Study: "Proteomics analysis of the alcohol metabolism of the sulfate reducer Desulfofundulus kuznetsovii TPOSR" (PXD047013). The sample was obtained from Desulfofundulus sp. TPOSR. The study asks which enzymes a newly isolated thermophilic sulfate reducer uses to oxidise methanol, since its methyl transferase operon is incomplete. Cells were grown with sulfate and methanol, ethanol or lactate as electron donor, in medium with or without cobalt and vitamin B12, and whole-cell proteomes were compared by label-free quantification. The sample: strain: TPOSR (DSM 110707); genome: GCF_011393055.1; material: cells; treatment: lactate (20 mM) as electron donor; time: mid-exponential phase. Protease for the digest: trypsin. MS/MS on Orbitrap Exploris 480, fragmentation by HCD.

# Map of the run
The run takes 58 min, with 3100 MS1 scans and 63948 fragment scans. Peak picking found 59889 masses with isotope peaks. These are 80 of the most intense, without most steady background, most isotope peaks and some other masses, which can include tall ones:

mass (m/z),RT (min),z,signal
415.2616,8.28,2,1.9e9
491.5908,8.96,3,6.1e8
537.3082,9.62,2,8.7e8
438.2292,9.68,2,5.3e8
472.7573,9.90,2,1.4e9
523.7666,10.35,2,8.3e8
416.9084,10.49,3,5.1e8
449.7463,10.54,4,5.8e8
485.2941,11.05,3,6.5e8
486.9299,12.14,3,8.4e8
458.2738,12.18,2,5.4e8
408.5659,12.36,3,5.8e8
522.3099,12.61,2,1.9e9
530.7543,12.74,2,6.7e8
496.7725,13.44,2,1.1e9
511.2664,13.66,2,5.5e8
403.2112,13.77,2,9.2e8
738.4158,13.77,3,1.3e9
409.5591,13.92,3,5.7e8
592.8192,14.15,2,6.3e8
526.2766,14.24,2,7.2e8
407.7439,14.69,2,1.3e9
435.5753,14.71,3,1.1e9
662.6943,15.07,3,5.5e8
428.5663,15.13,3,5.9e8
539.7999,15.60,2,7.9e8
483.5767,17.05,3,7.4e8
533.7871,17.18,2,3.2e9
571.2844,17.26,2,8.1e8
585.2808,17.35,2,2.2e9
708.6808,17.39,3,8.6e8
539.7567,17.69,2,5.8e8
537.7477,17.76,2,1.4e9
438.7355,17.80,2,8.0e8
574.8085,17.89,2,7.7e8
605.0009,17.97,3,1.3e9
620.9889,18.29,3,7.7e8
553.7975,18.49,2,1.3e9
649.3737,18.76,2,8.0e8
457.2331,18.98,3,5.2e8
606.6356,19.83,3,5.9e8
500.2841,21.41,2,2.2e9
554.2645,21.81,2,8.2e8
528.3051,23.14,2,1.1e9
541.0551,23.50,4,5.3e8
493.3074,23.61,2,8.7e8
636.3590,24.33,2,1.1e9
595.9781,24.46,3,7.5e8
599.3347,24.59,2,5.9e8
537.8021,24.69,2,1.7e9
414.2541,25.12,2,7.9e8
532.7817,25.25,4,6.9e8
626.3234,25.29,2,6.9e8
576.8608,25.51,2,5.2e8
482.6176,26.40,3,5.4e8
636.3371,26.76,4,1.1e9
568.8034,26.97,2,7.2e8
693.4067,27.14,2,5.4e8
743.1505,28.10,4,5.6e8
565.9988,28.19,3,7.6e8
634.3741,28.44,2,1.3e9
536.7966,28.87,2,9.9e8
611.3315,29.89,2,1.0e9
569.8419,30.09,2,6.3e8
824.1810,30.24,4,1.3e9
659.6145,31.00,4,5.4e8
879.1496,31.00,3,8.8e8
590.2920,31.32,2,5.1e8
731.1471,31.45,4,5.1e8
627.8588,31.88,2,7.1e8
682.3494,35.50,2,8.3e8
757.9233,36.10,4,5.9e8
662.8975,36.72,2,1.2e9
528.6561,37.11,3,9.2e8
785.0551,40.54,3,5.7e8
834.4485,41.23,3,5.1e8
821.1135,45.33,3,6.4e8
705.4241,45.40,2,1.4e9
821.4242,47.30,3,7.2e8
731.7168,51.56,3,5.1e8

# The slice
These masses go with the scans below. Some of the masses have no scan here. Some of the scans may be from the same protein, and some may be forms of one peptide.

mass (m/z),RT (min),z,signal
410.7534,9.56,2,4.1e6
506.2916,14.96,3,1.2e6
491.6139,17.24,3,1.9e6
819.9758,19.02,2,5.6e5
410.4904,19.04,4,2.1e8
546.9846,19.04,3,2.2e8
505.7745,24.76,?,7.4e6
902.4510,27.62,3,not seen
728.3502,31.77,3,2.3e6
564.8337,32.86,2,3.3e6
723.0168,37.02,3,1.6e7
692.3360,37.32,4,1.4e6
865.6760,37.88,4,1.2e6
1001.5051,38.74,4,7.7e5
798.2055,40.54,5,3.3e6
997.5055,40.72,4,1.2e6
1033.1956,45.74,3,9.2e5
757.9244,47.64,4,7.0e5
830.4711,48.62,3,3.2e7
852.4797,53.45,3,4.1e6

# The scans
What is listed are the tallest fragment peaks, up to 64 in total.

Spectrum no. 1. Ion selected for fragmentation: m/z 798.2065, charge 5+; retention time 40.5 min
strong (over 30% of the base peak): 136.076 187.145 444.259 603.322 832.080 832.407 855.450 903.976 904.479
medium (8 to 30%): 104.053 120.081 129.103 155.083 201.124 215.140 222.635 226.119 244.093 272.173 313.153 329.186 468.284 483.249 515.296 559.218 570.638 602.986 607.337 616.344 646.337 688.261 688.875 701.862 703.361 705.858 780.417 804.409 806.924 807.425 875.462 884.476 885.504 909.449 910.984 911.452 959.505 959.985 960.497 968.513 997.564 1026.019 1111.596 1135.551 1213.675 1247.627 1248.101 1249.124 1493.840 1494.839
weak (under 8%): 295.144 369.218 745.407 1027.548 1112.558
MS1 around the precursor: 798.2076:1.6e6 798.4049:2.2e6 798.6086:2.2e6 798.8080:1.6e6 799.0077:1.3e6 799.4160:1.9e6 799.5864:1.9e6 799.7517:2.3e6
Fragment annotation:
mz,ion
104.053,imm(M)
120.081,imm(F)
136.076,imm(Y)
155.083,int(PG)
187.145,a2
215.140,b2
226.119,int(PGA)
244.093,int(QD)
272.173,y2
313.153,int(PGAS)
559.218,int(PGASMD)
570.638,y14+++
602.986,y15+++
603.322,y15+++ 13C
607.337,b11-H2O++
616.344,b11++
688.875,b12-H2O++
701.862,y11++
780.417,y6
806.924,y13++
807.425,y13++ 13C
832.080,y22+++
855.450,y14++
884.476,b8
903.976,y15++
904.479,y15++ 13C
909.449,y7
959.505,y16-H2O++
959.985,b18-H2O++
960.497,b18-NH3++
968.513,y16++
997.564,b9
1026.019,y17++
1213.675,b11-H2O
1247.627,y22++
Likeliest peptide: TIGQKLQDLFSYVPGASMDEPPPLTTYKEHELEPR
Confidence: probable
Other possibilities: -

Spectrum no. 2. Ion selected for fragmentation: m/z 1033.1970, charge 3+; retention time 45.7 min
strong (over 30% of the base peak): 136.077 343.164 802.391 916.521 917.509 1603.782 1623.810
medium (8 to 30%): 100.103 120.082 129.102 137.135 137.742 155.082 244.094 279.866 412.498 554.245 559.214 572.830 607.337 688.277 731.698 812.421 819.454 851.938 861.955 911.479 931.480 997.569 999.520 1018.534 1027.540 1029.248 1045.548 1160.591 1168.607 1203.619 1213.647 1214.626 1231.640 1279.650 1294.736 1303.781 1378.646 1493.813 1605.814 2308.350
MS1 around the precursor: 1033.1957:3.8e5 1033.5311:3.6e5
Fragment annotation:
mz,ion
120.082,imm(F)
129.102,y1-H2O
136.077,imm(Y)
155.082,int(PG)
244.094,int(QD)
572.830,b10++
607.337,y5-H2O
802.391,y15++
819.454,y7
851.938,y16++
916.521,y8
997.569,b9
1027.540,y9-H2O
1045.548,y9
1160.591,y10
1213.647,b11-H2O
1214.626,b11-NH3
1378.646,y12
1493.813,b13
1603.782,y15
Likeliest peptide: TIGQKLQDLFSYVPGASMDEPPPLTTYK selected as M+1
Confidence: probable
Other possibilities: -

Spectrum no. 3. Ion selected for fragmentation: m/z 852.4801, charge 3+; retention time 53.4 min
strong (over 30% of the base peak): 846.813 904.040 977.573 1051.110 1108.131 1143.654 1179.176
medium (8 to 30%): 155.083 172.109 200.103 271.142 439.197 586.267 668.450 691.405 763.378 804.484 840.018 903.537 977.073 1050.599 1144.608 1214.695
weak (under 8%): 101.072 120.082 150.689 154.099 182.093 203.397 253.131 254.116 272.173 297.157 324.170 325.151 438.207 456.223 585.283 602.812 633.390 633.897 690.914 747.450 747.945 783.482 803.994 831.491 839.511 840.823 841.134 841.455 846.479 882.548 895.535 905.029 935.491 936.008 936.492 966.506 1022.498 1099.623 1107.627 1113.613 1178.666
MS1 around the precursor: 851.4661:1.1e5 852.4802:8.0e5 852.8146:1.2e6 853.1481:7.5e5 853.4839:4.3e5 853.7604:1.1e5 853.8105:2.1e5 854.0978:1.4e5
Fragment annotation:
mz,ion
101.072,a1
120.082,imm(F)
172.109,a2
182.093,b2-H2O
200.103,b2
253.131,b3-H2O
254.116,b3-NH3
271.142,b3
272.173,y2
324.170,b4-H2O
325.151,b4-NH3
438.207,b5-H2O
439.197,b5-NH3
456.223,b5
585.283,b6-H2O
586.267,b6-NH3
633.390,y11++
633.897,y11++ 13C
668.450,y6
690.914,y12++
747.450,y13++
747.945,y13++ 13C
783.482,y7
803.994,y14++
839.511,y15++
846.479,precursor-H2O+++
846.813,precursor-NH3+++
882.548,y8
903.537,y16++
935.491,b17-H2O++
977.073,y17++
1050.599,y18++
1107.627,y19++
1178.666,y21++
Likeliest peptide: QAAANFFQALLDRQVVDALIVPR
Confidence: secure
Other possibilities: -

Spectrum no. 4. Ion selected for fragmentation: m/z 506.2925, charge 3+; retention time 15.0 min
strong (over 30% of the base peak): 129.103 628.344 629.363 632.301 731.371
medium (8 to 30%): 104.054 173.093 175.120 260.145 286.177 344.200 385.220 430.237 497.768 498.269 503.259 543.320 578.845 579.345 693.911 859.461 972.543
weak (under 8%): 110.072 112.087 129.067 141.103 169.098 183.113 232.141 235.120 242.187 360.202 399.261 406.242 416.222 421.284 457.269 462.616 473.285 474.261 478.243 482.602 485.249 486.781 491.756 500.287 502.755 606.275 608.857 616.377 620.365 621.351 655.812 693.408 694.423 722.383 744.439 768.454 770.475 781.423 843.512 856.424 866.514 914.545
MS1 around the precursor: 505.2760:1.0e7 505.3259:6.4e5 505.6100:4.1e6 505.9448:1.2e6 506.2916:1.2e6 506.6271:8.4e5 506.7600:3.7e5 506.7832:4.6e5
Fragment annotation:
mz,ion
104.054,imm(M)
112.087,imm(R-NH3)
175.120,y1
260.145,b2
286.177,int(TAL)
399.261,int(TALL)
416.222,y4
430.237,y8++
485.249,y5-H2O
486.781,y9++
500.287,precursor-H2O+++
503.259,y5
543.320,y10++
578.845,y11++
579.345,y11++ 13C
620.365,y12-H2O++
629.363,y12++
632.301,y6
693.408,y13++
693.911,y13++ 13C
731.371,y7
859.461,y8
972.543,y9
Likeliest peptide: MKTALLKVESGSPR
Confidence: secure
Other possibilities: -

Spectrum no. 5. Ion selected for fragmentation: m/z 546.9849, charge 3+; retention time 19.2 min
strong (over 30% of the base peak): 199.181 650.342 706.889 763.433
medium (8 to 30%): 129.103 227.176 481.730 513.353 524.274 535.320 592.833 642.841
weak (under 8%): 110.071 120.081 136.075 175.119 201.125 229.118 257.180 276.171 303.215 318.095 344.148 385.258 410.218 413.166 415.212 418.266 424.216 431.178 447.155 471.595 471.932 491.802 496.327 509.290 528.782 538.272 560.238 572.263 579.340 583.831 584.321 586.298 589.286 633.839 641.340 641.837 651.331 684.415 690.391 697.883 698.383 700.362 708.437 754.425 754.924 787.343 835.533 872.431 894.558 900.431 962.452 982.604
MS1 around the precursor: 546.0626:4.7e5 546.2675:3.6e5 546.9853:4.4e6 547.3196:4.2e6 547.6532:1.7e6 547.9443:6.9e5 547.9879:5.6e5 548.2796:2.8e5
Fragment annotation:
mz,ion
110.071,imm(H)
120.081,imm(F)
129.103,y1-H2O
199.181,a2
201.125,int(LD-CO)
227.176,b2
229.118,int(LD)
257.180,y4++
276.171,int(FK)
303.215,y2
318.095,int(DDS)
344.148,int(LDD)
418.266,y7++
431.178,int(LDDS)
471.595,y12+++
471.932,y12+++ 13C
491.802,y8++
496.327,y4-NH3
509.290,y13+++
513.353,y4
535.320,y9++
583.831,y10-H2O++
584.321,y10-NH3++
592.833,y10++
641.340,y11-H2O++
641.837,y11-NH3++
650.342,y11++
697.883,y12-H2O++
698.383,y12-NH3++
706.889,y12++
754.425,y13-H2O++
754.924,y13-NH3++
763.433,y13++
835.533,y7
982.604,y8
Likeliest peptide: ILLDDSFKGHPLRK
Confidence: secure
Other possibilities: -

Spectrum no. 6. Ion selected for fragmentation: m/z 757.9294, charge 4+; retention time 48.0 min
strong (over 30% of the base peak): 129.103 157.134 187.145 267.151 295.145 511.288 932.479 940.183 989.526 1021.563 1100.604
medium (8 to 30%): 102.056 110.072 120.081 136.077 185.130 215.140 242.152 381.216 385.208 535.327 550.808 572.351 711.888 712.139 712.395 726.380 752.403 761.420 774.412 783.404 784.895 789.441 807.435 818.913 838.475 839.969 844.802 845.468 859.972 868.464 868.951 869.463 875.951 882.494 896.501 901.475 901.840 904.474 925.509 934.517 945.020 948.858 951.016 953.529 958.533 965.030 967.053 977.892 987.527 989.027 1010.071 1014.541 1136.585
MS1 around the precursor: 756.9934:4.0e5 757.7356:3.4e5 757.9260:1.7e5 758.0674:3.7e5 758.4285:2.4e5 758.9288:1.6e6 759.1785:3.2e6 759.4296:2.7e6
Fragment annotation: no assignments
Likeliest peptide: unassigned

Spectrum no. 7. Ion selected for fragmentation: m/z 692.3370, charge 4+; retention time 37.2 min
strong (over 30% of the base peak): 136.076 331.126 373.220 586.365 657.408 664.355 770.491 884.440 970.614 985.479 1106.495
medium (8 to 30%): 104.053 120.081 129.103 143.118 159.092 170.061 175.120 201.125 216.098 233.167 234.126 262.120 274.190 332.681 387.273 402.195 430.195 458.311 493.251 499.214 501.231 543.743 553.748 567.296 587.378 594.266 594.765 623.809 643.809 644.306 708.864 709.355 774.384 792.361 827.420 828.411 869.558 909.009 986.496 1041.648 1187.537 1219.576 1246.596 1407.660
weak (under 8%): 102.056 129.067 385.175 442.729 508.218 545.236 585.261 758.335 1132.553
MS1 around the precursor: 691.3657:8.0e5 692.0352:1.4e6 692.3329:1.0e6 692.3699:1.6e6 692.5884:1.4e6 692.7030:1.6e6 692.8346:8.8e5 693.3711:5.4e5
Fragment annotation:
mz,ion
102.056,imm(E)
104.053,imm(M)
120.081,imm(F)
136.076,imm(Y)
159.092,imm(W)
175.120,y1
234.126,int(NF-CO)
262.120,int(NF)
332.681,y6++
373.220,y3
442.729,y8++
493.251,y9++
545.236,b8-NH3++
553.748,b8++
567.296,y5
623.809,y11++
664.355,y6
708.864,y13++
774.384,y14++
827.420,y7
828.411,b6
884.440,y8
985.479,y9
1106.495,b8
1132.553,y10
1219.576,b9
1246.596,y11
1407.660,b11
Likeliest peptide: WQEREVYDLMGINFTGYPGHPTR
Confidence: secure
Other possibilities: -
Apparently also in the isolation window: TNDVAGDGTTTATVLAQAIVR (3+), giving b2 216.098, y2 274.190, b3 331.126, y3 387.273, b4 430.195, y4 458.311, b5 501.231, y5 586.365, y6 657.408, y7 770.491, y8 869.558, y9 970.614, y10 1041.648

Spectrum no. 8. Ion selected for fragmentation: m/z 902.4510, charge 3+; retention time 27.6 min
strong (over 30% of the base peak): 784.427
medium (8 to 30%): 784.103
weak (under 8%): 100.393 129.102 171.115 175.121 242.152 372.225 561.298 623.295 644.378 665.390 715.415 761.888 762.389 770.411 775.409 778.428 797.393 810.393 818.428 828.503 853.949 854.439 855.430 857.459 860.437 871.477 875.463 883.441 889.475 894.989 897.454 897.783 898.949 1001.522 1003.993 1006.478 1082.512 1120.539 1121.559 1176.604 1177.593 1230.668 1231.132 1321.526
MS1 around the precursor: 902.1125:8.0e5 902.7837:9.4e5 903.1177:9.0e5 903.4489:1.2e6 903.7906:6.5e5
Fragment annotation: no assignments
Likeliest peptide: not identified

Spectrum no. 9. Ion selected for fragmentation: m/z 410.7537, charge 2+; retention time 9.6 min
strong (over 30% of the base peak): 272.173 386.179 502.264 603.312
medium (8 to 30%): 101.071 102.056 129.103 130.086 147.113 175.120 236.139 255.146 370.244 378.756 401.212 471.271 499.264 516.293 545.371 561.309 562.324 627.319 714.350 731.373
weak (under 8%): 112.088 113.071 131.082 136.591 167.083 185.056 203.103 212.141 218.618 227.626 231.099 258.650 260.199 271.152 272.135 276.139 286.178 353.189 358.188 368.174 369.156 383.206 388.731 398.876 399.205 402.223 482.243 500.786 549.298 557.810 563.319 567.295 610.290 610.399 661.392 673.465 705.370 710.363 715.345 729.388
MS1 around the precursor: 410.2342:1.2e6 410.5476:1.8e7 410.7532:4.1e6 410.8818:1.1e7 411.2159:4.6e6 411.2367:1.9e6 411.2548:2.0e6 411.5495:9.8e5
Fragment annotation:
mz,ion
129.103,y1-H2O
130.086,y1-NH3
147.113,y1
212.141,b2-CH4SO
260.199,y2
276.139,b2
378.756,precursor-CH4SO++
545.371,y5
561.309,b5
610.399,b6-CH4SO
673.465,y6
Likeliest peptide: M(ox)KTALLK
Confidence: uncertain
Other possibilities: -
Apparently also in the isolation window: DNRIQTTEPR (3+), giving y1 175.120, y2 272.173, b3 386.179, b4 499.264, y4 502.264, y5 603.312, y6 731.373

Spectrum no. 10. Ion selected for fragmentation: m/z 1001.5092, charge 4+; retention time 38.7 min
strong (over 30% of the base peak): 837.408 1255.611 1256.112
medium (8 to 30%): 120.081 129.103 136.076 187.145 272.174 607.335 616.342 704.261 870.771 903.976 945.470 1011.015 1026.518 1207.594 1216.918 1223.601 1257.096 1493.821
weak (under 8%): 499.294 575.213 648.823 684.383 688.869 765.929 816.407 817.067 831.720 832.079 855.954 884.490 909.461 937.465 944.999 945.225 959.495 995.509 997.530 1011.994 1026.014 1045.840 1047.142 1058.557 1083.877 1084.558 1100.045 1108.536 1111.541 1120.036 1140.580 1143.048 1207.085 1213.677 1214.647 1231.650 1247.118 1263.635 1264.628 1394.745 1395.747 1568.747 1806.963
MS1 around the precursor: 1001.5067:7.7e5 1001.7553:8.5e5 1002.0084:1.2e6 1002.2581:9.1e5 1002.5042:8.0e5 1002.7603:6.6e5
Relative to scan 1, this peptide measures about 16.01 Da heavier. The peaks in common include that scan's b8, b11++, y2, y7, y15++ and y17++. Moved by the same mass, divided by the ion's charge: scan 1's y22++ to 1255.611, y22+++ to 837.408.
Fragment annotation:
mz,ion
120.081,imm(F)
136.076,imm(Y)
187.145,a2
272.174,y2
499.294,b9++
607.335,b11-H2O++
616.342,b11++
688.869,b12-H2O++
837.408,y22+++
884.490,b8
903.976,y15++
909.461,y7
959.495,y16-H2O++
1026.014,y17++
1026.518,y17++ 13C
1143.048,y19++
1207.085,y21++
1207.594,y21++ 13C
1213.677,b11-H2O
1214.647,b11-NH3
1223.601,y22-CH4SO++
1255.611,y22++
1256.112,y22++ 13C
1263.635,y33+++
1394.745,b12
1395.747,b12 13C
1493.821,b13
1806.963,y15
Likeliest peptide: TIGQKLQDLFSYVPGASM(ox)DEPPPLTTYKEHELEPR
Confidence: probable
Other possibilities: -

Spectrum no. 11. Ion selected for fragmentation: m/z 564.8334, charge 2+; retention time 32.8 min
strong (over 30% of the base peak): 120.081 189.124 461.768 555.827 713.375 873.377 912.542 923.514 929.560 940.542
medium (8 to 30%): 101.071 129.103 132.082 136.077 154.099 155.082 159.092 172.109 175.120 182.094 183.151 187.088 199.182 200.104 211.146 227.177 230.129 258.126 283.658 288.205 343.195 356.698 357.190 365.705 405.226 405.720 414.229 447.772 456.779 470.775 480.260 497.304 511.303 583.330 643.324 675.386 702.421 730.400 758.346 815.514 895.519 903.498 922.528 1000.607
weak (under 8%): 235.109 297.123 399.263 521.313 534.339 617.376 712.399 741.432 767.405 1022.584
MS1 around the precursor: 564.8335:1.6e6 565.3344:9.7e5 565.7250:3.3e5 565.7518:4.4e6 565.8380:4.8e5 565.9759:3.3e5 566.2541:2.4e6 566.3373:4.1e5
Fragment annotation:
mz,ion
101.071,a1
120.081,imm(F)
172.109,a2
182.094,b2-H2O
183.151,int(PL-CO)
189.124,y2
200.104,b2
211.146,int(PL)
283.658,b5-NH3++
297.123,b3-NH3
356.698,b6-H2O++
357.190,b6-NH3++
365.705,b6++
399.263,y4
405.226,b7-H2O++
405.720,b7-NH3++
414.229,b7++
461.768,b8-H2O++
470.775,b8++
511.303,b9-H2O++
555.827,precursor-H2O++
583.330,b5
702.421,y6
712.399,b6-H2O
713.375,b6-NH3
730.400,b6
815.514,y7
912.542,y8-NH3
922.528,b8-H2O
923.514,b8-NH3
929.560,y8
940.542,b8
1000.607,y9
1022.584,b9-NH3
Likeliest peptide: QANLRFPLVA
Confidence: secure
Other possibilities: -

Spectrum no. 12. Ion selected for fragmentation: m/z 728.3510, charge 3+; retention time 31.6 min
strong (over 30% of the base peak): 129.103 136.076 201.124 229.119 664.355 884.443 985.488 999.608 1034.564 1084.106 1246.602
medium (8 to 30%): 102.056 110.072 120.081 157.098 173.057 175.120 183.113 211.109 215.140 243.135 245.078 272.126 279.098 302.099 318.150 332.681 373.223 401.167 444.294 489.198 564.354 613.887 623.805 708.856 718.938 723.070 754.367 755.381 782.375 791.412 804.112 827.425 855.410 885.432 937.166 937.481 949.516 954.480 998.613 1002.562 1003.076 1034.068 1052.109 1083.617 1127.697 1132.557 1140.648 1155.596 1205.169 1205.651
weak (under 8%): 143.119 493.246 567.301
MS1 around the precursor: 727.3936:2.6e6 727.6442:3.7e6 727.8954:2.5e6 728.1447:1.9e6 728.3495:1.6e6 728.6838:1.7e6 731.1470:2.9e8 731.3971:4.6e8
Relative to scan 7, this peptide measures about 583.29 Da lighter. Shared peaks include scan 7's y7, y8, y9, y9++, y10, y11, y11++ and y13++.
Fragment annotation:
mz,ion
102.056,a1
110.072,imm(H)
120.081,imm(F)
136.076,imm(Y)
175.120,y1
201.124,a2
211.109,b2-H2O
229.119,b2
279.098,int(YD)
318.150,int(LM(ox)G)
332.681,y6++
373.223,y3
489.198,b4-H2O
493.246,y9++
567.301,y5
623.805,y11++
664.355,y6
708.856,y13++
782.375,y14++
827.425,y7
884.443,y8
985.488,y9
1132.557,y10
1246.602,y11
Likeliest peptide: EVYDLM(ox)GINFTGYPGHPTR
Confidence: secure
Other possibilities: -

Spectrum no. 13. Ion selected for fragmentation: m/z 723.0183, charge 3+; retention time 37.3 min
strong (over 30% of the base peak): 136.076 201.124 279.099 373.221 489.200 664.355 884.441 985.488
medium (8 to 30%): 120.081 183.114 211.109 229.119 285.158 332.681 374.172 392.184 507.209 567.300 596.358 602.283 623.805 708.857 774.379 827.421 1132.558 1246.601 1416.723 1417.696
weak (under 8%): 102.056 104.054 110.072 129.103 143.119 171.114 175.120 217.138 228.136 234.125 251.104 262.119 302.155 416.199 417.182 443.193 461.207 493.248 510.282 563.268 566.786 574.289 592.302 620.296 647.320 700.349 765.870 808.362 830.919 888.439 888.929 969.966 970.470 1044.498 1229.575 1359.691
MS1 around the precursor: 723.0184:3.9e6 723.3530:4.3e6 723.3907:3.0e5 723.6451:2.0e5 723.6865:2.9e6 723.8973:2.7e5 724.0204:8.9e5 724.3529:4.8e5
Compared with scan 12, the neutral mass is about 16.00 Da lighter. Recurring here: that scan's y7, y8, y9, y9++, y10, y11, y11++ and y13++. Moved by the same mass, divided by the ion's charge: that scan's y14++ to 774.379.
Fragment annotation:
mz,ion
102.056,a1
104.054,imm(M)
110.072,imm(H)
120.081,imm(F)
136.076,imm(Y)
143.119,int(GI-CO)
171.114,int(GI)
175.120,y1
201.124,a2
211.109,b2-H2O
228.136,int(IN)
229.119,b2
234.125,int(NF-CO)
251.104,int(YD-CO)
262.119,int(NF)
279.099,int(YD)
285.158,int(GIN)
302.155,int(LMG)
332.681,y6++
373.221,y3
374.172,b3-H2O
392.184,b3
416.199,int(MGIN)
417.182,int(DLMG)
489.200,b4-H2O
493.248,y9++
507.209,b4
510.282,y4
566.786,y10++
567.300,y5
592.302,a5
602.283,b5-H2O
620.296,b5
623.805,y11++
664.355,y6
700.349,y13-NH3++
708.857,y13++
765.870,y14-NH3++
774.379,y14++
808.362,b7
827.421,y7
830.919,y15++
884.441,y8
888.439,y16++
969.966,y17++
970.470,y17++ 13C
985.488,y9
1132.558,y10
1229.575,y11-NH3
1246.601,y11
1359.691,y12
Likeliest peptide: EVYDLMGINFTGYPGHPTR
Confidence: secure
Other possibilities: -

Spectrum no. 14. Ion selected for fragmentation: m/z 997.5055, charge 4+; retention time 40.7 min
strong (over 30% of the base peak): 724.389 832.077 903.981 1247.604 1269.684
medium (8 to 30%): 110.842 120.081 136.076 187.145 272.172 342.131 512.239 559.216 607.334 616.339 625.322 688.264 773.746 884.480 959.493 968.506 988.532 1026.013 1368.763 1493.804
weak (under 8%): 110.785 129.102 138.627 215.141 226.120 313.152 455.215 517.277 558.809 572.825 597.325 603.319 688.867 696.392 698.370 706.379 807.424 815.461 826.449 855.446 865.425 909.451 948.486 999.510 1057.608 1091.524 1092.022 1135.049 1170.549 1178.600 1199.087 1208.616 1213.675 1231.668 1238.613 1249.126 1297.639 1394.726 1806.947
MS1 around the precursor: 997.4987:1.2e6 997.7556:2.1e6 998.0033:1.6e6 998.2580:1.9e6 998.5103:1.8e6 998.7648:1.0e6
The same neutral mass as scan 1, at another charge and at about the same time. The peaks in common include scan 1's y2, y7, y14++, y15++, y16++, y17++, y22++ and y22+++.
Fragment annotation:
mz,ion
120.081,imm(F)
136.076,imm(Y)
187.145,a2
215.141,b2
226.120,int(PGA)
272.172,y2
313.152,int(PGAS)
342.131,int(DEP)
559.216,int(PGASMD)
572.825,b10++
607.334,b11-H2O++
616.339,b11++
625.322,y5-H2O
688.867,b12-H2O++
832.077,y22+++
855.446,y14++
884.480,b8
903.981,y15++
909.451,y7
959.493,y16-H2O++
968.506,y16++
1026.013,y17++
1091.524,y18++
1092.022,y18++ 13C
1135.049,y19++
1170.549,y20++
1199.087,y21++
1213.675,b11-H2O
1231.668,b11
1238.613,y22-H2O++
1247.604,y22++
1394.726,b12
1493.804,b13
1806.947,y15
Likeliest peptide: TIGQKLQDLFSYVPGASMDEPPPLTTYKEHELEPR
Confidence: probable
Other possibilities: -

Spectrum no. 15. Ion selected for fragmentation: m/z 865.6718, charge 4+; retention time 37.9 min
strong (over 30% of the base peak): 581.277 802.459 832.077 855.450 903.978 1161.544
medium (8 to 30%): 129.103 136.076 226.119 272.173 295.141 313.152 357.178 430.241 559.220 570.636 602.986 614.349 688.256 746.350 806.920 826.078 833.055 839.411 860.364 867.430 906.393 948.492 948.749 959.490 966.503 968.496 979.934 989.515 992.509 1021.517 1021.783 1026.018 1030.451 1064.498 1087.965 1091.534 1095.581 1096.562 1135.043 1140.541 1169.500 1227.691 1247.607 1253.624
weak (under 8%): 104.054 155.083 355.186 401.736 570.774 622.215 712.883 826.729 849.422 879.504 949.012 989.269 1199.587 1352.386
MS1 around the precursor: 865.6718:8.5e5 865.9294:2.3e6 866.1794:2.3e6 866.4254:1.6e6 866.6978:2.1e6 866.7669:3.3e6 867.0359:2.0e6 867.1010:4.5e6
Against scan 14, this peptide measures about 527.33 Da lighter. Shared peaks include scan 14's y14++, y15++, y16++, y17++, y18++, y19++, y22++ and y22+++.
Fragment annotation:
mz,ion
104.054,imm(M)
136.076,imm(Y)
155.083,int(PG)
226.119,int(PGA)
272.173,y2
313.152,int(PGAS)
357.178,b3
559.220,int(PGASMD)
570.636,y14+++
602.986,y15+++
806.920,y13++
832.077,y22+++
849.422,b7-H2O
855.450,y14++
867.430,b7
903.978,y15++
948.492,b8-H2O
959.490,y16-H2O++
966.503,b8
968.496,y16++
1026.018,y17++
1091.534,y18++
1135.043,y19++
1247.607,y22++
Likeliest peptide: LQDLFSYVPGASMDEPPPLTTYKEHELEPR
Confidence: probable
Other possibilities: -

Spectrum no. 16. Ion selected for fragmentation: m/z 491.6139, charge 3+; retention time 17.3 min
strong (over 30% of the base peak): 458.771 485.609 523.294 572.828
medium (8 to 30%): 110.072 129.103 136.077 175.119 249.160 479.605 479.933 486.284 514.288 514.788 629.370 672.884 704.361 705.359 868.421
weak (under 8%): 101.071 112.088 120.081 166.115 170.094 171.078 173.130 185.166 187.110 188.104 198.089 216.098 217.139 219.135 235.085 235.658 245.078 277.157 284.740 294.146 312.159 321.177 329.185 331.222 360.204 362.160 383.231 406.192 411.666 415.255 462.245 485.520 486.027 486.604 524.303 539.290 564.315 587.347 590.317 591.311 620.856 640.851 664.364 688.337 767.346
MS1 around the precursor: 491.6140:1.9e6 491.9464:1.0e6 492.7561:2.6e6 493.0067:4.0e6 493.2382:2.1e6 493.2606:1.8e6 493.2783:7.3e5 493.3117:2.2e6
Fragment annotation:
mz,ion
101.071,a1
112.088,imm(R-NH3)
166.115,y2++
175.119,y1
188.104,a2
198.089,b2-H2O
216.098,b2
312.159,b3-NH3
329.185,b3
331.222,y2
415.255,y6++
458.771,y7++
485.609,precursor-H2O+++
514.288,y8-H2O++
514.788,y8-H2O++ 13C
523.294,y8++
539.290,b5-H2O
564.315,y9-NH3++
572.828,y9++
620.856,y10-NH3++
629.370,y10++
640.851,b11-H2O++
672.884,y11++
Likeliest peptide: QSLVESLQKERR
Confidence: secure
Other possibilities: -

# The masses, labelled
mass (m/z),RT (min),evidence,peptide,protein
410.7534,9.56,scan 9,M(ox)KTALLK (only a guess),"Formate dehydrogenase subunit beta (A0A1M6DTW8), if the peptide is right"
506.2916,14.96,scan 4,MKTALLKVESGSPR,Formate dehydrogenase subunit beta (A0A1M6DTW8)
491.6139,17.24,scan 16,QSLVESLQKERR,Formate dehydrogenase subunit beta (A0A1M6DTW8)
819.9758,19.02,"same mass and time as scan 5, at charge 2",ILLDDSFKGHPLRK,NADH-quinone oxidoreductase subunit C (A0A1M6KVJ9)
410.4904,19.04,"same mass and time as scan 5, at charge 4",ILLDDSFKGHPLRK,NADH-quinone oxidoreductase subunit C (A0A1M6KVJ9)
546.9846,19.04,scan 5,ILLDDSFKGHPLRK,NADH-quinone oxidoreductase subunit C (A0A1M6KVJ9)
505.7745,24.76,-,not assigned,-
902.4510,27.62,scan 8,not assigned,-
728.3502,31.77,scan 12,EVYDLM(ox)GINFTGYPGHPTR,NADH-quinone oxidoreductase subunit C (A0A1M6KVJ9)
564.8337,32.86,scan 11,QANLRFPLVA,ABC transporter ATP-binding protein (A0A1M6MGD6)
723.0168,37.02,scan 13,EVYDLMGINFTGYPGHPTR,NADH-quinone oxidoreductase subunit C (A0A1M6KVJ9)
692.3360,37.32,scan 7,WQEREVYDLMGINFTGYPGHPTR,NADH-quinone oxidoreductase subunit C (A0A1M6KVJ9)
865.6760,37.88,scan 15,LQDLFSYVPGASMDEPPPLTTYKEHELEPR,Formate dehydrogenase subunit beta (A0A1M6DTW8)
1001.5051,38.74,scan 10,TIGQKLQDLFSYVPGASM(ox)DEPPPLTTYKEHELEPR,Formate dehydrogenase subunit beta (A0A1M6DTW8)
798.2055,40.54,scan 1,TIGQKLQDLFSYVPGASMDEPPPLTTYKEHELEPR,Formate dehydrogenase subunit beta (A0A1M6DTW8)
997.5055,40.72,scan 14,TIGQKLQDLFSYVPGASMDEPPPLTTYKEHELEPR,Formate dehydrogenase subunit beta (A0A1M6DTW8)
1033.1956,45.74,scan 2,TIGQKLQDLFSYVPGASMDEPPPLTTYK selected as M+1,Formate dehydrogenase subunit beta (A0A1M6DTW8)
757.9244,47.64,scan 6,not assigned,-
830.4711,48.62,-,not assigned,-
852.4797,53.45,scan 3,QAAANFFQALLDRQVVDALIVPR,Formate dehydrogenase subunit beta (A0A1M6DTW8)

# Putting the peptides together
- Scans 1, 2, 3, 4, 10, 14, 15 and 16: 6 peptides of Formate dehydrogenase subunit beta (SAMN02745219_00997, A0A1M6DTW8, Desulfofundulus thermosubterraneus). These scans cover residues 1-37, 218-229 and 341-375 of its 375 residues. Scan 9 may belong here too.
- Scans 5, 7, 12 and 13: 3 peptides of NADH-quinone oxidoreductase subunit C (SAMN02745219_02981, A0A1M6KVJ9, Desulfofundulus thermosubterraneus). These scans cover residues 107-143 of its 152 residues.